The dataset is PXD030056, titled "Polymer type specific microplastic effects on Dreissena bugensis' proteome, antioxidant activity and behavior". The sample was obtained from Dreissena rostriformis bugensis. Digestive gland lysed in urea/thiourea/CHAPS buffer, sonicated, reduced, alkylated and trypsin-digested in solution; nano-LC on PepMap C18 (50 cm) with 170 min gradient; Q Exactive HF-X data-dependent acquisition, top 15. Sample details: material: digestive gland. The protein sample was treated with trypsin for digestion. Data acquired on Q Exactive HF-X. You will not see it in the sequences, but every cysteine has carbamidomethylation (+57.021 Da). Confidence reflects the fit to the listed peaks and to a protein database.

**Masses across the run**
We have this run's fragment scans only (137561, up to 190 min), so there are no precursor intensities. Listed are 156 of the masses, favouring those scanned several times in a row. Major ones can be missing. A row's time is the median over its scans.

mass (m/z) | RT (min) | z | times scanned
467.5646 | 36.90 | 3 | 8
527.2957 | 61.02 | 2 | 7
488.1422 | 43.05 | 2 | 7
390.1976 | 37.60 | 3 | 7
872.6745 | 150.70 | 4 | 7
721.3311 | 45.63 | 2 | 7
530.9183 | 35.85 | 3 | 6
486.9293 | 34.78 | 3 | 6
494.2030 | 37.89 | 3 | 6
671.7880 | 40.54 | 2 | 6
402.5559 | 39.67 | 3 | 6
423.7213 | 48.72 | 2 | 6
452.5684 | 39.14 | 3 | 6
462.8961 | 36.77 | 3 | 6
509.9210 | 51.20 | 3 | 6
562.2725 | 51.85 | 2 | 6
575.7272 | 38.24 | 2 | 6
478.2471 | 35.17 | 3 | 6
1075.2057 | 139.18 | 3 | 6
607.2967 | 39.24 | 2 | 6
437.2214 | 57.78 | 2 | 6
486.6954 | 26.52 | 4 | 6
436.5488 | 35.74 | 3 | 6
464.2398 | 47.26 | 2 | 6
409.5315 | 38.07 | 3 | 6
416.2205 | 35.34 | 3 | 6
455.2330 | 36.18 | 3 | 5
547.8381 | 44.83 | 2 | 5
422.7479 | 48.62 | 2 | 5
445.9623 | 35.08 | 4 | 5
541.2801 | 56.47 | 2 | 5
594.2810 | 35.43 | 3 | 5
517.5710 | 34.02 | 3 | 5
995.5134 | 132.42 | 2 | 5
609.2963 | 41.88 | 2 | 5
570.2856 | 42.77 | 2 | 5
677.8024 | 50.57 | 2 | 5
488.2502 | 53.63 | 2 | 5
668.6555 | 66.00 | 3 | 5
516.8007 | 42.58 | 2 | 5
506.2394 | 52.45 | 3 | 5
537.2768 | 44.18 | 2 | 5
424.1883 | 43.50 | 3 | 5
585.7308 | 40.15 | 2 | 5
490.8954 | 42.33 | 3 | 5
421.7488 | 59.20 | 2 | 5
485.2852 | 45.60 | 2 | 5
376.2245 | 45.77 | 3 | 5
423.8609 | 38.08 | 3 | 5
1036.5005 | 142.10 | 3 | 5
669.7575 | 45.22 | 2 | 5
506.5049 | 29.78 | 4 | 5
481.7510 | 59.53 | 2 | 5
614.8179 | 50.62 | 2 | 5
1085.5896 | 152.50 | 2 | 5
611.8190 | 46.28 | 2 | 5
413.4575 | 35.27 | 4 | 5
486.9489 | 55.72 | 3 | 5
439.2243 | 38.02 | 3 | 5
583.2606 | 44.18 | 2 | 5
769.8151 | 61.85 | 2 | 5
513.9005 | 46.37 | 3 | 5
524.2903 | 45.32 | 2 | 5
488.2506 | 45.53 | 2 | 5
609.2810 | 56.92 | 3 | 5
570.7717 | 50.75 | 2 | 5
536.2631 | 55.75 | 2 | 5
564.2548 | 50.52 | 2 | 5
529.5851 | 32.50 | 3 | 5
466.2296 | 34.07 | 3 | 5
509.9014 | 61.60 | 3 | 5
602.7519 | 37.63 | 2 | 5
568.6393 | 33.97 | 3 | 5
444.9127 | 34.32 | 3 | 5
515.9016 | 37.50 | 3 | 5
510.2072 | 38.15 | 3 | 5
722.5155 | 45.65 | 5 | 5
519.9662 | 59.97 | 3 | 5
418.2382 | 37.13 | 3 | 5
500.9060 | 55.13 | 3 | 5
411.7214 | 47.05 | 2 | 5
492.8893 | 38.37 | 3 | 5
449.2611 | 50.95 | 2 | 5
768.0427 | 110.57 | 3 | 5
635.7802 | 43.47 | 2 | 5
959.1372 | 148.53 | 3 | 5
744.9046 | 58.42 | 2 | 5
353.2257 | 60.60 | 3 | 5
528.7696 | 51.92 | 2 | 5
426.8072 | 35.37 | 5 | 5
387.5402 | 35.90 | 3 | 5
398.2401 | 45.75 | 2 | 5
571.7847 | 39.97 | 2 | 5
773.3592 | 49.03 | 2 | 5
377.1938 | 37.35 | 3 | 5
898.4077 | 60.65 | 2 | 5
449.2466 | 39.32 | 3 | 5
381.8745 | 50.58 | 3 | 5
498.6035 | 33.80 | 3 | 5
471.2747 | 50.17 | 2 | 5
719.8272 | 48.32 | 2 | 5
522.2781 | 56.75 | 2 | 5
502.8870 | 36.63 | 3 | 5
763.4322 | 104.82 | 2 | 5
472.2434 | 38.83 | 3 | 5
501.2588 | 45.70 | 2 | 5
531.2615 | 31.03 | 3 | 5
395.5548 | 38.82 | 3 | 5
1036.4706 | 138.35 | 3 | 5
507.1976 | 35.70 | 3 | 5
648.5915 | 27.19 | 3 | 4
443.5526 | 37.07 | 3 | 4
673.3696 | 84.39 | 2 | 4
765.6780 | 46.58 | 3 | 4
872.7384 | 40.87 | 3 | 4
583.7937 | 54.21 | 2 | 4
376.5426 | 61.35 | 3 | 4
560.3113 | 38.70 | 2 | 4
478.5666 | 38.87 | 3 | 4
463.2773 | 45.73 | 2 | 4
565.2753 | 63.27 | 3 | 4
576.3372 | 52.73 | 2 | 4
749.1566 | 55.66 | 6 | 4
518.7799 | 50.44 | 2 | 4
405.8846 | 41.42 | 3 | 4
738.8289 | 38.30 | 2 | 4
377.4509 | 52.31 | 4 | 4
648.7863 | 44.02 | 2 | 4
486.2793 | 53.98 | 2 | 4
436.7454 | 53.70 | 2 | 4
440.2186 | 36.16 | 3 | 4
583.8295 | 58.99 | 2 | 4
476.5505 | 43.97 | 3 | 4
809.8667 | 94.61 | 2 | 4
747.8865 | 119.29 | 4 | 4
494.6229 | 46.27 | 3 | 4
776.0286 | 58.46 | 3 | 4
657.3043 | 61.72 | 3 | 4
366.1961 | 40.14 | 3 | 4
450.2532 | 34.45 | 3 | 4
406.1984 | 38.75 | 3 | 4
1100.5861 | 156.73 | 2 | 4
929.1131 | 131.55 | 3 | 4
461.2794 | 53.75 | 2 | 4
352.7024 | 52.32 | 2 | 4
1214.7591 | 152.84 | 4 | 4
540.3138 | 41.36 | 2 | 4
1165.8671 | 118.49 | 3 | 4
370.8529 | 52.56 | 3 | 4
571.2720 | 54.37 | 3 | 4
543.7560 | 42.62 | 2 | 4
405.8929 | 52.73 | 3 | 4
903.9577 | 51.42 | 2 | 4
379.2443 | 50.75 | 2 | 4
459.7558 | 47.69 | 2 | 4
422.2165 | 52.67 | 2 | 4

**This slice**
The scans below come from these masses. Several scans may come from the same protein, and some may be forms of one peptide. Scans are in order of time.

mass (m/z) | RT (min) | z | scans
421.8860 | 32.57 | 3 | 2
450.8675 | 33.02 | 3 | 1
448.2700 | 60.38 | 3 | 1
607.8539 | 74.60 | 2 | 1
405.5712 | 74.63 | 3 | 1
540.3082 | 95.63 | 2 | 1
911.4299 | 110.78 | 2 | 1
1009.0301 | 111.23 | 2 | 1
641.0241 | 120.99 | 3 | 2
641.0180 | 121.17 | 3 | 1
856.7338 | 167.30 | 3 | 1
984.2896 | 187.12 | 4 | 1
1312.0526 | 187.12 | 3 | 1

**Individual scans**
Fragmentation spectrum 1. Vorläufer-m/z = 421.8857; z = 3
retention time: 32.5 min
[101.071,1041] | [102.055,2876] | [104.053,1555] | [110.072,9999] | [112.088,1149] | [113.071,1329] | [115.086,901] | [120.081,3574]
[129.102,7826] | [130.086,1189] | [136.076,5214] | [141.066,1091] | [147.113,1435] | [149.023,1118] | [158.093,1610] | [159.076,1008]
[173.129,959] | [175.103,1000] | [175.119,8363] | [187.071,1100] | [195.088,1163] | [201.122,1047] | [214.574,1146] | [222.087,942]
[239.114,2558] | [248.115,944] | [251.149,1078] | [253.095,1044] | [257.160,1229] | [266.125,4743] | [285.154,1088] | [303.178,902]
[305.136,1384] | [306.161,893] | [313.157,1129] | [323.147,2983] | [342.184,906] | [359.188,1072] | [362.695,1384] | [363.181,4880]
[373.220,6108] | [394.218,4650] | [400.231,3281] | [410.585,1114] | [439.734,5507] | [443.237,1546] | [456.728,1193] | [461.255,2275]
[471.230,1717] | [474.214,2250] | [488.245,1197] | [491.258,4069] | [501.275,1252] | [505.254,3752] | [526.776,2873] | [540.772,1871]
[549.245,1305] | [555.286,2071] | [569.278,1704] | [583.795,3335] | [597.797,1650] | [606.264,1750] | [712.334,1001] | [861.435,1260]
Ions assigned: y1+ = 175.119, y3+ = 373.220, y4+ = 488.245, y5++ = 313.157, y6+ = 712.334, y8++ = 456.728, b2+ = 239.114, y1-NH3+ = 158.093, immonium H = 110.072, immonium R-NH3 = 112.088
Best hit: THLSLSHDPTR
Match probability: 99%
Protein: C-1-tetrahydrofolate synthase, cytoplasmic (DPMN_089028, A0A9D4KVM2, Dreissena polymorpha)

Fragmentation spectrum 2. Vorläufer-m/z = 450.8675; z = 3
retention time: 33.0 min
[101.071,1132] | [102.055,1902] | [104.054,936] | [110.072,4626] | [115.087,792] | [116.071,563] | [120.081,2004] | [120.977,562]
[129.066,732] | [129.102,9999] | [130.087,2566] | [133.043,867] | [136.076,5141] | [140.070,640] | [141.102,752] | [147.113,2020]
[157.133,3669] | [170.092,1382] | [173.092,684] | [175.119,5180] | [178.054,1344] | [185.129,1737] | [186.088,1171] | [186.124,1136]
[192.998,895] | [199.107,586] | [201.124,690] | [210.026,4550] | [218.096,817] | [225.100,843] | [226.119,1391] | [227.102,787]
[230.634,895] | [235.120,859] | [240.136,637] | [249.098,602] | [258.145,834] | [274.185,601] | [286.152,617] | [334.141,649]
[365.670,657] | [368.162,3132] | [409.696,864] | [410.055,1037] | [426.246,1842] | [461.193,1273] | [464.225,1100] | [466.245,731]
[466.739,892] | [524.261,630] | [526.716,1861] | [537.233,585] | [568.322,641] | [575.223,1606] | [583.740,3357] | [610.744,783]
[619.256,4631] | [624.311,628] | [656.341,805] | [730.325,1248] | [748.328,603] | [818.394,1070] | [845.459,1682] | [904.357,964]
Ions assigned: y1+ = 175.119, y3++ = 230.634, y5++ = 368.162, y7++ = 461.193, y8++ = 526.716, y9++ = 583.740, y10++ = 619.256, b2+ = 185.129, y2-H2O+ = 286.152, y7-NH3+ = 904.357, y9-NH3++ = 575.223, y10-NH3++ = 610.744, a2+ = 157.133, immonium E = 102.055, immonium M = 104.054, immonium C(cam) = 133.043
Best hit: LANMADCDRER
Match probability: 99%
Protein: 5-formyltetrahydrofolate cyclo-ligase (DPMN_110415, A0A9D4KBZ8, Dreissena polymorpha)

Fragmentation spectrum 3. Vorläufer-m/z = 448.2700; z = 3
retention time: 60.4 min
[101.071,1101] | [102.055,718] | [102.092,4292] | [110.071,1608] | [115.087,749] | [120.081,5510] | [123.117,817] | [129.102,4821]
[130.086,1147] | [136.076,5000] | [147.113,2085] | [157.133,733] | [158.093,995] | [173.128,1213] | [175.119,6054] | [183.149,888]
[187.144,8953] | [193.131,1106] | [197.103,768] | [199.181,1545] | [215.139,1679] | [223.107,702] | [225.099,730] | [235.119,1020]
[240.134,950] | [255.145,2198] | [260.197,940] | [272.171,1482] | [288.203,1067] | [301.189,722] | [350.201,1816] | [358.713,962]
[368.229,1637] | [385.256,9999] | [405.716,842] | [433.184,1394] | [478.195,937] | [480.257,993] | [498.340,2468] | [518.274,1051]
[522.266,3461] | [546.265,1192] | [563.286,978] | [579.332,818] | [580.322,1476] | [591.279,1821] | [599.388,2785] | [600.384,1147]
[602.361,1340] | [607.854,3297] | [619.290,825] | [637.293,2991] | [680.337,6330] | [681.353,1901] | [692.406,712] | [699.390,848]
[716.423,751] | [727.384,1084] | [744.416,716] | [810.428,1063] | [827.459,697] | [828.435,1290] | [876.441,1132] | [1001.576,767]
Ions assigned: y1+ = 175.119, y2+ = 288.203, y3+ = 385.256, y3++ = 193.131, y4+ = 498.340, y5+ = 599.388, y9+ = 1001.576, y11++ = 607.854, b7+ = 744.416, y1-NH3+ = 158.093, y3-NH3+ = 368.229, b6-NH3+ = 580.322, b7-NH3+ = 727.384, b8-H2O+ = 827.459, b8-NH3+ = 828.435, a7+ = 716.423, immonium F = 120.081
Best hit: KGRPTGFTLPIR
Match probability: 99%
Protein: C-1-tetrahydrofolate synthase, cytoplasmic (DPMN_089028, A0A9D4KVM2, Dreissena polymorpha)

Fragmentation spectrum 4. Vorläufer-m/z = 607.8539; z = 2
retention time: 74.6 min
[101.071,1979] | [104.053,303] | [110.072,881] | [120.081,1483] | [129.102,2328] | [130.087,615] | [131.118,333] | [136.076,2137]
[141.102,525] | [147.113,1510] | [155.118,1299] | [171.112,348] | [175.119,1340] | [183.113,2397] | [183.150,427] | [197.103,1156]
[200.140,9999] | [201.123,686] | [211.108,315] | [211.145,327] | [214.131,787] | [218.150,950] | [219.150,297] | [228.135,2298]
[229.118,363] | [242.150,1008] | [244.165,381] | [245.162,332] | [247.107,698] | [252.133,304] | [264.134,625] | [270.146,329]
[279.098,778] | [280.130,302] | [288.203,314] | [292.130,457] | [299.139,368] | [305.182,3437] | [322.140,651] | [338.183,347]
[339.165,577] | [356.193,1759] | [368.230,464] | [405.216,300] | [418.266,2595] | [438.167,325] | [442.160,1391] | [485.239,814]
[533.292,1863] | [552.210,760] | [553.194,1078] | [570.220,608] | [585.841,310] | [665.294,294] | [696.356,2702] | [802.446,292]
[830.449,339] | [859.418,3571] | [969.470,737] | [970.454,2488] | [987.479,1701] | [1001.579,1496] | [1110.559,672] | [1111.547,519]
Against scan 3, this peptide measures about 128.09 Da lighter. Recurring here: that scan's y1+, y2+ and y9+.
Ions assigned: y1+ = 175.119, y2+ = 288.203, y9+ = 1001.579, b2+ = 214.131, b8+ = 830.449, y3-NH3+ = 368.230, b2-NH3+ = 197.103, immonium F = 120.081
Best hit: GRPTGFTLPIR
Match probability: 90%
Protein: C-1-tetrahydrofolate synthase, cytoplasmic (DPMN_089028, A0A9D4KVM2, Dreissena polymorpha)

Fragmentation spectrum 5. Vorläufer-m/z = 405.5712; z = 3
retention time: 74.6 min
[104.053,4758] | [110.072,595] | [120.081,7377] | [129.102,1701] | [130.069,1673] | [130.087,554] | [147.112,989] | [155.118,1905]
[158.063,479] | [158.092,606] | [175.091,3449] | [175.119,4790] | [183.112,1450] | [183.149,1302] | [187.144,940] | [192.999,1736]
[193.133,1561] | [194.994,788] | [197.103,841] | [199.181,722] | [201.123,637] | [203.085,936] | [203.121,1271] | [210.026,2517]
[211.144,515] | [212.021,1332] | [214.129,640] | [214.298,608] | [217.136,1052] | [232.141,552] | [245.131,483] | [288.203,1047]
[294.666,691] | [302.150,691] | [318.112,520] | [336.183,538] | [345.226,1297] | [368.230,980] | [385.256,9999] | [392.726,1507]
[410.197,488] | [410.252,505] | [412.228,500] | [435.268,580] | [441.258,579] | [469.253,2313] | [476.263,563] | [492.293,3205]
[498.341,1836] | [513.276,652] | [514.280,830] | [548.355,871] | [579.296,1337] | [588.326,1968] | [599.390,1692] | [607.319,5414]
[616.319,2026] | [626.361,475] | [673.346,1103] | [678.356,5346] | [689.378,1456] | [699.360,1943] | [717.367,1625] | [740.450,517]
The same neutral mass as scan 4, at another charge and at about the same time. Shared peaks include that scan's b2+, y1+ and y2+.
Ions assigned: y1+ = 175.119, y2+ = 288.203, y3+ = 385.256, y3++ = 193.133, y4+ = 498.341, y5+ = 599.390, b2+ = 214.129, b4+ = 412.228, b5+ = 469.253, b6+ = 616.319, b7+ = 717.367, y1-NH3+ = 158.092, y3-NH3+ = 368.230, b2-NH3+ = 197.103, b7-H2O+ = 699.360, a5+ = 441.258, a6+ = 588.326, internal LP-CO = 183.149, internal LP = 211.144, immonium F = 120.081
Best hit: GRPTGFTLPIR
Match probability: 99%
Protein: C-1-tetrahydrofolate synthase, cytoplasmic (DPMN_089028, A0A9D4KVM2, Dreissena polymorpha)

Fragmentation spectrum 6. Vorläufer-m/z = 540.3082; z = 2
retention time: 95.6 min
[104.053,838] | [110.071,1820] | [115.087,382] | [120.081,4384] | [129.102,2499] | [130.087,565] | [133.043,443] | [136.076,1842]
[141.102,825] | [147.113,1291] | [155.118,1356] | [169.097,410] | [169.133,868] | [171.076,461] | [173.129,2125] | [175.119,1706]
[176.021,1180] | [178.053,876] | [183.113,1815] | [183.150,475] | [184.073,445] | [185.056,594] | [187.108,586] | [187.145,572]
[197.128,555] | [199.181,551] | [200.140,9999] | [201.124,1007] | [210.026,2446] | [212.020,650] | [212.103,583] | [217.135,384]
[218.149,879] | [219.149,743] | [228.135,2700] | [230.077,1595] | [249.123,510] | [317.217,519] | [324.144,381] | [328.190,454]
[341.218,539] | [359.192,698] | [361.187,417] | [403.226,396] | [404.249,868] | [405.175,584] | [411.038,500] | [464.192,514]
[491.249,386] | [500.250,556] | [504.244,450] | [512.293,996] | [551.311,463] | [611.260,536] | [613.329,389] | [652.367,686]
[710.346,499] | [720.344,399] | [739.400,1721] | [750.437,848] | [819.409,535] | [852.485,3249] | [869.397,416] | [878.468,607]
Ions assigned: y1+ = 147.113, y2+ = 218.149, y3+ = 317.217, y4+ = 404.249, y5+ = 551.311, y6+ = 652.367, y7+ = 739.400, y8+ = 852.485, b2+ = 228.135, b3+ = 341.218, y1-H2O+ = 129.102, y1-NH3+ = 130.087, y2-NH3+ = 201.124, a2+ = 200.140, internal SV-H2O = 169.097, internal SV = 187.108, internal TF = 249.123, immonium F = 120.081
Best hit: NILSTFSVAK
Match probability: 99%
Protein: Endoplasmic reticulum resident protein 29 C-terminal domain-containing protein (DPMN_016028, A0A9D4N8X0, Dreissena polymorpha)

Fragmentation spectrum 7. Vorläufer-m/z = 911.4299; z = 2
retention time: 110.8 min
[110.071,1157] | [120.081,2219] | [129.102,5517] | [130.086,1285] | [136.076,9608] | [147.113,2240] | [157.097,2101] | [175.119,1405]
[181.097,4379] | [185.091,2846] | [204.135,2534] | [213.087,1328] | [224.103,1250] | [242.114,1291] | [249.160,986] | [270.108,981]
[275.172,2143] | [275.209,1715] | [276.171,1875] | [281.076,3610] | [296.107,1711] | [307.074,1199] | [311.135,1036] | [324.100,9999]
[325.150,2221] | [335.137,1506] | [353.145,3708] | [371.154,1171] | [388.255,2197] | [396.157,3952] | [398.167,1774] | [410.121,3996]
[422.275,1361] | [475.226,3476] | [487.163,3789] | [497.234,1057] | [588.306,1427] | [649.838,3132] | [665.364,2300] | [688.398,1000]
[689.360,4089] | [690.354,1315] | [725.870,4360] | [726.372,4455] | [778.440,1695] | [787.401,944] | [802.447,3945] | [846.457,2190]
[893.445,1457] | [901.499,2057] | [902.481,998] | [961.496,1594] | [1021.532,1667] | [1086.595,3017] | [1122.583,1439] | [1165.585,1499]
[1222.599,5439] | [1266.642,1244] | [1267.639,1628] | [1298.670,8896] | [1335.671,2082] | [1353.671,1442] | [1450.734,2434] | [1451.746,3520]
Ions assigned: y1+ = 147.113, y2+ = 204.135, y3+ = 275.172, y4+ = 388.255, y7+ = 688.398, y9+ = 846.457, y10+ = 961.496, y12+ = 1165.585, y13+ = 1222.599, y14+ = 1335.671, b2+ = 324.100, b3+ = 487.163, y1-H2O+ = 129.102, y1-NH3+ = 130.086, a2+ = 296.107, immonium F = 120.081, immonium Y = 136.076
Best hit: YCYLGGFDGTSNVLAGK
Match probability: 99%
Protein: Nicotinate phosphoribosyltransferase (DPMN_046830, A0A9D4D8H3, Dreissena polymorpha)

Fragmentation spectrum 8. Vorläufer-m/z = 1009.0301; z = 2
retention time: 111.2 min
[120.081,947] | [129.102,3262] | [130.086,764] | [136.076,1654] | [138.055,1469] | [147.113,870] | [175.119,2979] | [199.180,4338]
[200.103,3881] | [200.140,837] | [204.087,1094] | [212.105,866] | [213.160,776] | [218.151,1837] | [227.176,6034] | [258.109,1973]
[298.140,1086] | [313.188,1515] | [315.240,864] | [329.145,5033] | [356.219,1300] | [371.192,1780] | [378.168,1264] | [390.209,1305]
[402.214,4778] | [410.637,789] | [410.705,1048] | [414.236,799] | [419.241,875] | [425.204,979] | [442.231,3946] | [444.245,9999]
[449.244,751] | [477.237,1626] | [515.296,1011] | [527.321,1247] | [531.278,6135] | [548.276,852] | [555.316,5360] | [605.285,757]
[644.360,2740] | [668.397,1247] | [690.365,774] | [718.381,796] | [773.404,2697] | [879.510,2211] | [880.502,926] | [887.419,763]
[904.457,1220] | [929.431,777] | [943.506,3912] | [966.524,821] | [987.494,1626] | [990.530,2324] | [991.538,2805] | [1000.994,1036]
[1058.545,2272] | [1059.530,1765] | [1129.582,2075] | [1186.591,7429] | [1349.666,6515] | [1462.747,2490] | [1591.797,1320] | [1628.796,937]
Ions assigned: y1+ = 147.113, y2+ = 218.151, y4+ = 444.245, y5+ = 531.278, y6+ = 644.360, y7+ = 773.404, y9+ = 943.506, y10+ = 1058.545, y11+ = 1129.582, y12+ = 1186.591, y13+ = 1349.666, y14+ = 1462.747, y15+ = 1591.797, b2+ = 227.176, b5+ = 555.316, b6+ = 668.397, y1-H2O+ = 129.102, y1-NH3+ = 130.086, y2-H2O+ = 200.140, y17-NH3++ = 887.419, a2+ = 199.180, a5+ = 527.321, internal AQ = 200.103, internal QE = 258.109, internal PEA = 298.140, internal IAQ = 313.188, internal AQE = 329.145, internal IEL = 356.219, internal QEI = 371.192, internal IAQE = 442.231, immonium Y = 136.076
Best hit: IIAQEIYGADGIELSPEAK
Match probability: 99%
Protein: C-1-tetrahydrofolate synthase, cytoplasmic (DPMN_089028, A0A9D4KVM2, Dreissena polymorpha)

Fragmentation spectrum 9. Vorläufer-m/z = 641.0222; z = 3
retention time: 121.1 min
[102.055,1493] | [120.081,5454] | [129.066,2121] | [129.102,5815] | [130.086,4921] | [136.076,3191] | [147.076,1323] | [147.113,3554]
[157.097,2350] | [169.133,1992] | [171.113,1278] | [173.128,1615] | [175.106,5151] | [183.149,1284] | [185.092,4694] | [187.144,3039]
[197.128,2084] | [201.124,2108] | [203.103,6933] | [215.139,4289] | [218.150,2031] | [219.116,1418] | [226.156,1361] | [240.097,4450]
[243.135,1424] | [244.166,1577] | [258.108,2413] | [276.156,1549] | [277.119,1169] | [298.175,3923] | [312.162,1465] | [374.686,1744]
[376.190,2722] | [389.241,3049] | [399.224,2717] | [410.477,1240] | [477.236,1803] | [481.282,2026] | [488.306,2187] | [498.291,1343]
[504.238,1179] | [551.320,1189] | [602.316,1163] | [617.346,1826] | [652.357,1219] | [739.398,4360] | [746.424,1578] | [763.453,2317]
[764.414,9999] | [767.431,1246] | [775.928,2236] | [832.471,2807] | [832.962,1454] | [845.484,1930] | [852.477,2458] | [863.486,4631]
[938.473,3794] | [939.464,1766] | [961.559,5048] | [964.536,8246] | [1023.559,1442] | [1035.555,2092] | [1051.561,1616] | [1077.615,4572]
Relative to scan 6, this peptide measures about 841.44 Da heavier. The peaks in common include scan 6's y1+, y2+, y5+, y7+ and y8+.
Ions assigned: y1+ = 147.113, y2+ = 218.150, y5+ = 551.320, y7+ = 739.398, y8+ = 852.477, y14++ = 775.928, y15++ = 832.471, b2+ = 258.108, y1-H2O+ = 129.102, y1-NH3+ = 130.086, y2-NH3+ = 201.124, b2-H2O+ = 240.097, b8-H2O+ = 938.473, a1+ = 102.055, immonium F = 120.081
Best hit: EQLSDRLNILSTFSVAK
Match probability: 90%
Protein: Endoplasmic reticulum resident protein 29 C-terminal domain-containing protein (DPMN_016028, A0A9D4N8X0, Dreissena polymorpha)

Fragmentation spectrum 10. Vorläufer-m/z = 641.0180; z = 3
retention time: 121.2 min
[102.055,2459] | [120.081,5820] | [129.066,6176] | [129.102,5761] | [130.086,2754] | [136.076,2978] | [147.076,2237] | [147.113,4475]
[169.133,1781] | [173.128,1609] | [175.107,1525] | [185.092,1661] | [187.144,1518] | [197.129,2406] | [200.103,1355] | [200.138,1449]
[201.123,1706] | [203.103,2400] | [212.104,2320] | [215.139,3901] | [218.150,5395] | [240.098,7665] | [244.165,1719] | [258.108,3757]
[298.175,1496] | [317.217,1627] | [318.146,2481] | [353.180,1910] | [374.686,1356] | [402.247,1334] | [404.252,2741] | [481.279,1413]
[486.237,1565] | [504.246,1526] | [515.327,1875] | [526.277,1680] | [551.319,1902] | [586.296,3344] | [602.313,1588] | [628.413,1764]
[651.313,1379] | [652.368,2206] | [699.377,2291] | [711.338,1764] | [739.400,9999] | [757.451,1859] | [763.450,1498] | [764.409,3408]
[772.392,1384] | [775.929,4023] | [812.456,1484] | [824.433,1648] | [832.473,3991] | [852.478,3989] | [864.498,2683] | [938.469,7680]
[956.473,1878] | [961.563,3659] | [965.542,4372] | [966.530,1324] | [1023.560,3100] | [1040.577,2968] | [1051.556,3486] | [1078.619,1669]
Same precursor as scan 9 and at about the same time. Shared peaks include that scan's b2+, y1+, y2+, y5+, y7+, y8+, y14++ and y15++.
Ions assigned: y1+ = 147.113, y2+ = 218.150, y3+ = 317.217, y4+ = 404.252, y5+ = 551.319, y6+ = 652.368, y7+ = 739.400, y8+ = 852.478, y14++ = 775.929, y15++ = 832.473, b2+ = 258.108, b8+ = 956.473, y1-H2O+ = 129.102, y1-NH3+ = 130.086, y2-H2O+ = 200.138, y2-NH3+ = 201.123, b2-H2O+ = 240.098, b3-H2O+ = 353.180, b6-H2O+ = 711.338, b7-H2O+ = 824.433, b8-H2O+ = 938.469, b9-H2O+ = 1051.556, b9-H2O++ = 526.277, a1+ = 102.055, immonium F = 120.081
Best hit: EQLSDRLNILSTFSVAK
Match probability: 99%
Protein: Endoplasmic reticulum resident protein 29 C-terminal domain-containing protein (DPMN_016028, A0A9D4N8X0, Dreissena polymorpha)

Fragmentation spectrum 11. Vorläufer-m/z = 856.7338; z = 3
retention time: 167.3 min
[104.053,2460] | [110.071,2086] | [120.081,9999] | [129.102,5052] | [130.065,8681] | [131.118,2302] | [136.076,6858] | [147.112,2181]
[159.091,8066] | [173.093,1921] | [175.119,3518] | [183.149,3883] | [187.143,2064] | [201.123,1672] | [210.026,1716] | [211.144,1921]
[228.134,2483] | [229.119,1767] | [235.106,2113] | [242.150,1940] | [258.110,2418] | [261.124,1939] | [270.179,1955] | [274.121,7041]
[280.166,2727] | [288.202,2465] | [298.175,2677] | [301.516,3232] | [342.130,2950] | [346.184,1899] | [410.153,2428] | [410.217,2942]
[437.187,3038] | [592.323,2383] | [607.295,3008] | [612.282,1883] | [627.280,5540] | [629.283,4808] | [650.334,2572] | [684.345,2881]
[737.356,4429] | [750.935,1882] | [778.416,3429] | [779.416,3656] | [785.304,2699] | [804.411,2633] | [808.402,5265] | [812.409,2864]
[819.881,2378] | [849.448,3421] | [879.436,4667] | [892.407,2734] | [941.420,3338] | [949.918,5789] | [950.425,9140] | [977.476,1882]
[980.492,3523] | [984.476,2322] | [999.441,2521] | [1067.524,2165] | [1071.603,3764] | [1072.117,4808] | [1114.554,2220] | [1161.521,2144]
Ions assigned: none made
Best hit: no peptide assigned

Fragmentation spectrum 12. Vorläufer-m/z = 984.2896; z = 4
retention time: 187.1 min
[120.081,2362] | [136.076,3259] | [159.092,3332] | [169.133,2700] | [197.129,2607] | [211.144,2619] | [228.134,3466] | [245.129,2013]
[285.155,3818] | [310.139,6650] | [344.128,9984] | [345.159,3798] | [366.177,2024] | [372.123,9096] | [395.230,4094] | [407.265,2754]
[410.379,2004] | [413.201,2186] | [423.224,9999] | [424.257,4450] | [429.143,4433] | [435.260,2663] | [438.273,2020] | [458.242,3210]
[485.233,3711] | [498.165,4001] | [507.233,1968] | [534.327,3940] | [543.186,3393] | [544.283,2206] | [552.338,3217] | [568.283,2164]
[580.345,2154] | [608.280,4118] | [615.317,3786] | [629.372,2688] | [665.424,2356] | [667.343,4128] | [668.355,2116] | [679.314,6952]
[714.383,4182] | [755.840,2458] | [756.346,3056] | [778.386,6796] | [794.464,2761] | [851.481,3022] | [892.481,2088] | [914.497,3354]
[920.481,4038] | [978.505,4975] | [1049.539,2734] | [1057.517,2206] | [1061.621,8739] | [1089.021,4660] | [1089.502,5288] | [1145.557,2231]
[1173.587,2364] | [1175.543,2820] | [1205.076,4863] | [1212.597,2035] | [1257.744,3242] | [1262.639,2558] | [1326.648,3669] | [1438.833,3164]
Ions assigned: y4+ = 507.233, y5+ = 608.280, y6+ = 679.314, y7+ = 778.386, y9+ = 978.505, y10+ = 1049.539, y11+ = 1212.597, y12+ = 1326.648, b5+ = 552.338, b6+ = 665.424, b7+ = 794.464, b8+ = 851.481, b10+ = 1061.621, b12+ = 1257.744, y5-CH4SO+ = 544.283, y6-CH4SO+ = 615.317, y7-CH4SO+ = 714.383, y12-CH4SO+ = 1262.639, b4-H2O+ = 435.260, b5-H2O+ = 534.327, internal PLPV = 407.265, internal PVVQ = 424.257, internal PLLN = 438.273, immonium Y = 136.076
Best hit: EPLIVIEGPLPVVQLMETPLLNLVNYASLVATNAM(+15.99)R
Match probability: 90%
Protein: Nicotinate phosphoribosyltransferase (DPMN_046830, A0A9D4D8H3, Dreissena polymorpha)

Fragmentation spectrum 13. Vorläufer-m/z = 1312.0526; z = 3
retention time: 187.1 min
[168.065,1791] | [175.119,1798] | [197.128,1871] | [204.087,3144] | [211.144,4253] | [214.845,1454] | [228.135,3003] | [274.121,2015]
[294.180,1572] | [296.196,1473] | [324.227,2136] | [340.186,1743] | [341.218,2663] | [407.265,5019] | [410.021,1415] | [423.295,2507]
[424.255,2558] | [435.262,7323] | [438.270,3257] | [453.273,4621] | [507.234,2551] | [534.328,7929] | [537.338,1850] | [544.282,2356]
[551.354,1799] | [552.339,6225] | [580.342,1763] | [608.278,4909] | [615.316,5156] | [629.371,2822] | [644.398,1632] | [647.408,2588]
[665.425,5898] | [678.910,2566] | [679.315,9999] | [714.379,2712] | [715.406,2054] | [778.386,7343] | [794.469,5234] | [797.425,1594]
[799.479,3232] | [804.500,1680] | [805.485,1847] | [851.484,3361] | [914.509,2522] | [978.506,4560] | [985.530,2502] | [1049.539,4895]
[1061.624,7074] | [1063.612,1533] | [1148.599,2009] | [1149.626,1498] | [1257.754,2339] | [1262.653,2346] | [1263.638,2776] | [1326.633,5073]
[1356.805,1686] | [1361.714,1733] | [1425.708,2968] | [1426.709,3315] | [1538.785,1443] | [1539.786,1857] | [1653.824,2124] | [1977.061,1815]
Same neutral mass as scan 12, in a different charge state and at about the same time. The peaks in common include that scan's b12+, y4+, y5+, y6+, y7+, y9+, y10+ and y12+.
Ions assigned: y1+ = 175.119, y4+ = 507.234, y5+ = 608.278, y6+ = 679.315, y7+ = 778.386, y9+ = 978.506, y10+ = 1049.539, y12+ = 1326.633, y13+ = 1425.708, y14+ = 1538.785, b3+ = 340.186, b4+ = 453.273, b5+ = 552.339, b6+ = 665.425, b7+ = 794.469, b8+ = 851.484, b10+ = 1061.624, b12+ = 1257.754, b13+ = 1356.805, y5-CH4SO+ = 544.282, y6-CH4SO+ = 615.316, y9-CH4SO+ = 914.509, y11-CH4SO+ = 1148.599, y12-CH4SO+ = 1262.653, y13-CH4SO+ = 1361.714, b4-H2O+ = 435.262, b5-H2O+ = 534.328, b6-H2O+ = 647.408, internal PV = 197.128, internal PL = 211.144, internal VQ = 228.135, internal PVV = 296.196, internal PLI = 324.227, internal VQL = 341.218, internal PLPV = 407.265, internal PLIV = 423.295, internal PVVQ = 424.255, internal PLLN = 438.270, internal PVVQL = 537.338, internal PLLNL = 551.354, y13+ M+1 = 1426.709, y14+ M+1 = 1539.786
Best hit: EPLIVIEGPLPVVQLMETPLLNLVNYASLVATNAM(+15.99)R
Match probability: 99%
Protein: Nicotinate phosphoribosyltransferase (DPMN_046830, A0A9D4D8H3, Dreissena polymorpha)

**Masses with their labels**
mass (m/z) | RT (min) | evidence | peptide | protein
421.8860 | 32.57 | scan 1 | THLSLSHDPTR | C-1-tetrahydrofolate synthase, cytoplasmic (A0A9D4KVM2)
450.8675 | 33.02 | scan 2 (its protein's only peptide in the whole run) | LANMADCDRER | 5-formyltetrahydrofolate cyclo-ligase (A0A9D4KBZ8) (rests on one peptide)
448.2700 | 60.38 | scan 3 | KGRPTGFTLPIR | C-1-tetrahydrofolate synthase, cytoplasmic (A0A9D4KVM2)
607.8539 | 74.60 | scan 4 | GRPTGFTLPIR | C-1-tetrahydrofolate synthase, cytoplasmic (A0A9D4KVM2)
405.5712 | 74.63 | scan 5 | GRPTGFTLPIR | C-1-tetrahydrofolate synthase, cytoplasmic (A0A9D4KVM2)
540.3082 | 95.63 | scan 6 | NILSTFSVAK | Endoplasmic reticulum resident protein 29 C-terminal domain-containing protein (A0A9D4N8X0)
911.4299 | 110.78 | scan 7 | YCYLGGFDGTSNVLAGK | Nicotinate phosphoribosyltransferase (A0A9D4D8H3)
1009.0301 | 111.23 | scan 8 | IIAQEIYGADGIELSPEAK | C-1-tetrahydrofolate synthase, cytoplasmic (A0A9D4KVM2)
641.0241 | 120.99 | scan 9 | EQLSDRLNILSTFSVAK | Endoplasmic reticulum resident protein 29 C-terminal domain-containing protein (A0A9D4N8X0)
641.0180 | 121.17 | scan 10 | EQLSDRLNILSTFSVAK | Endoplasmic reticulum resident protein 29 C-terminal domain-containing protein (A0A9D4N8X0)
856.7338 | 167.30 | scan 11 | unknown | -
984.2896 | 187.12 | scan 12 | EPLIVIEGPLPVVQLMETPLLNLVNYASLVATNAM(+15.99)R | Nicotinate phosphoribosyltransferase (A0A9D4D8H3)
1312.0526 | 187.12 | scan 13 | EPLIVIEGPLPVVQLMETPLLNLVNYASLVATNAM(+15.99)R | Nicotinate phosphoribosyltransferase (A0A9D4D8H3)

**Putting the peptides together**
- Scans 1, 3, 4, 5 and 8: 4 peptides of C-1-tetrahydrofolate synthase, cytoplasmic (DPMN_089028, A0A9D4KVM2, Dreissena polymorpha). These scans cover residues 749-767 and 788-810 of its 856 residues.
- Scans 6, 9 and 10: 2 peptides of Endoplasmic reticulum resident protein 29 C-terminal domain-containing protein (DPMN_016028, A0A9D4N8X0, Dreissena polymorpha). These scans cover residues 38-54 of its 63 residues.
- Scans 7, 12 and 13: 2 peptides of Nicotinate phosphoribosyltransferase (DPMN_046830, A0A9D4D8H3, Dreissena polymorpha). These scans cover residues 121-156 and 187-203 of its 297 residues.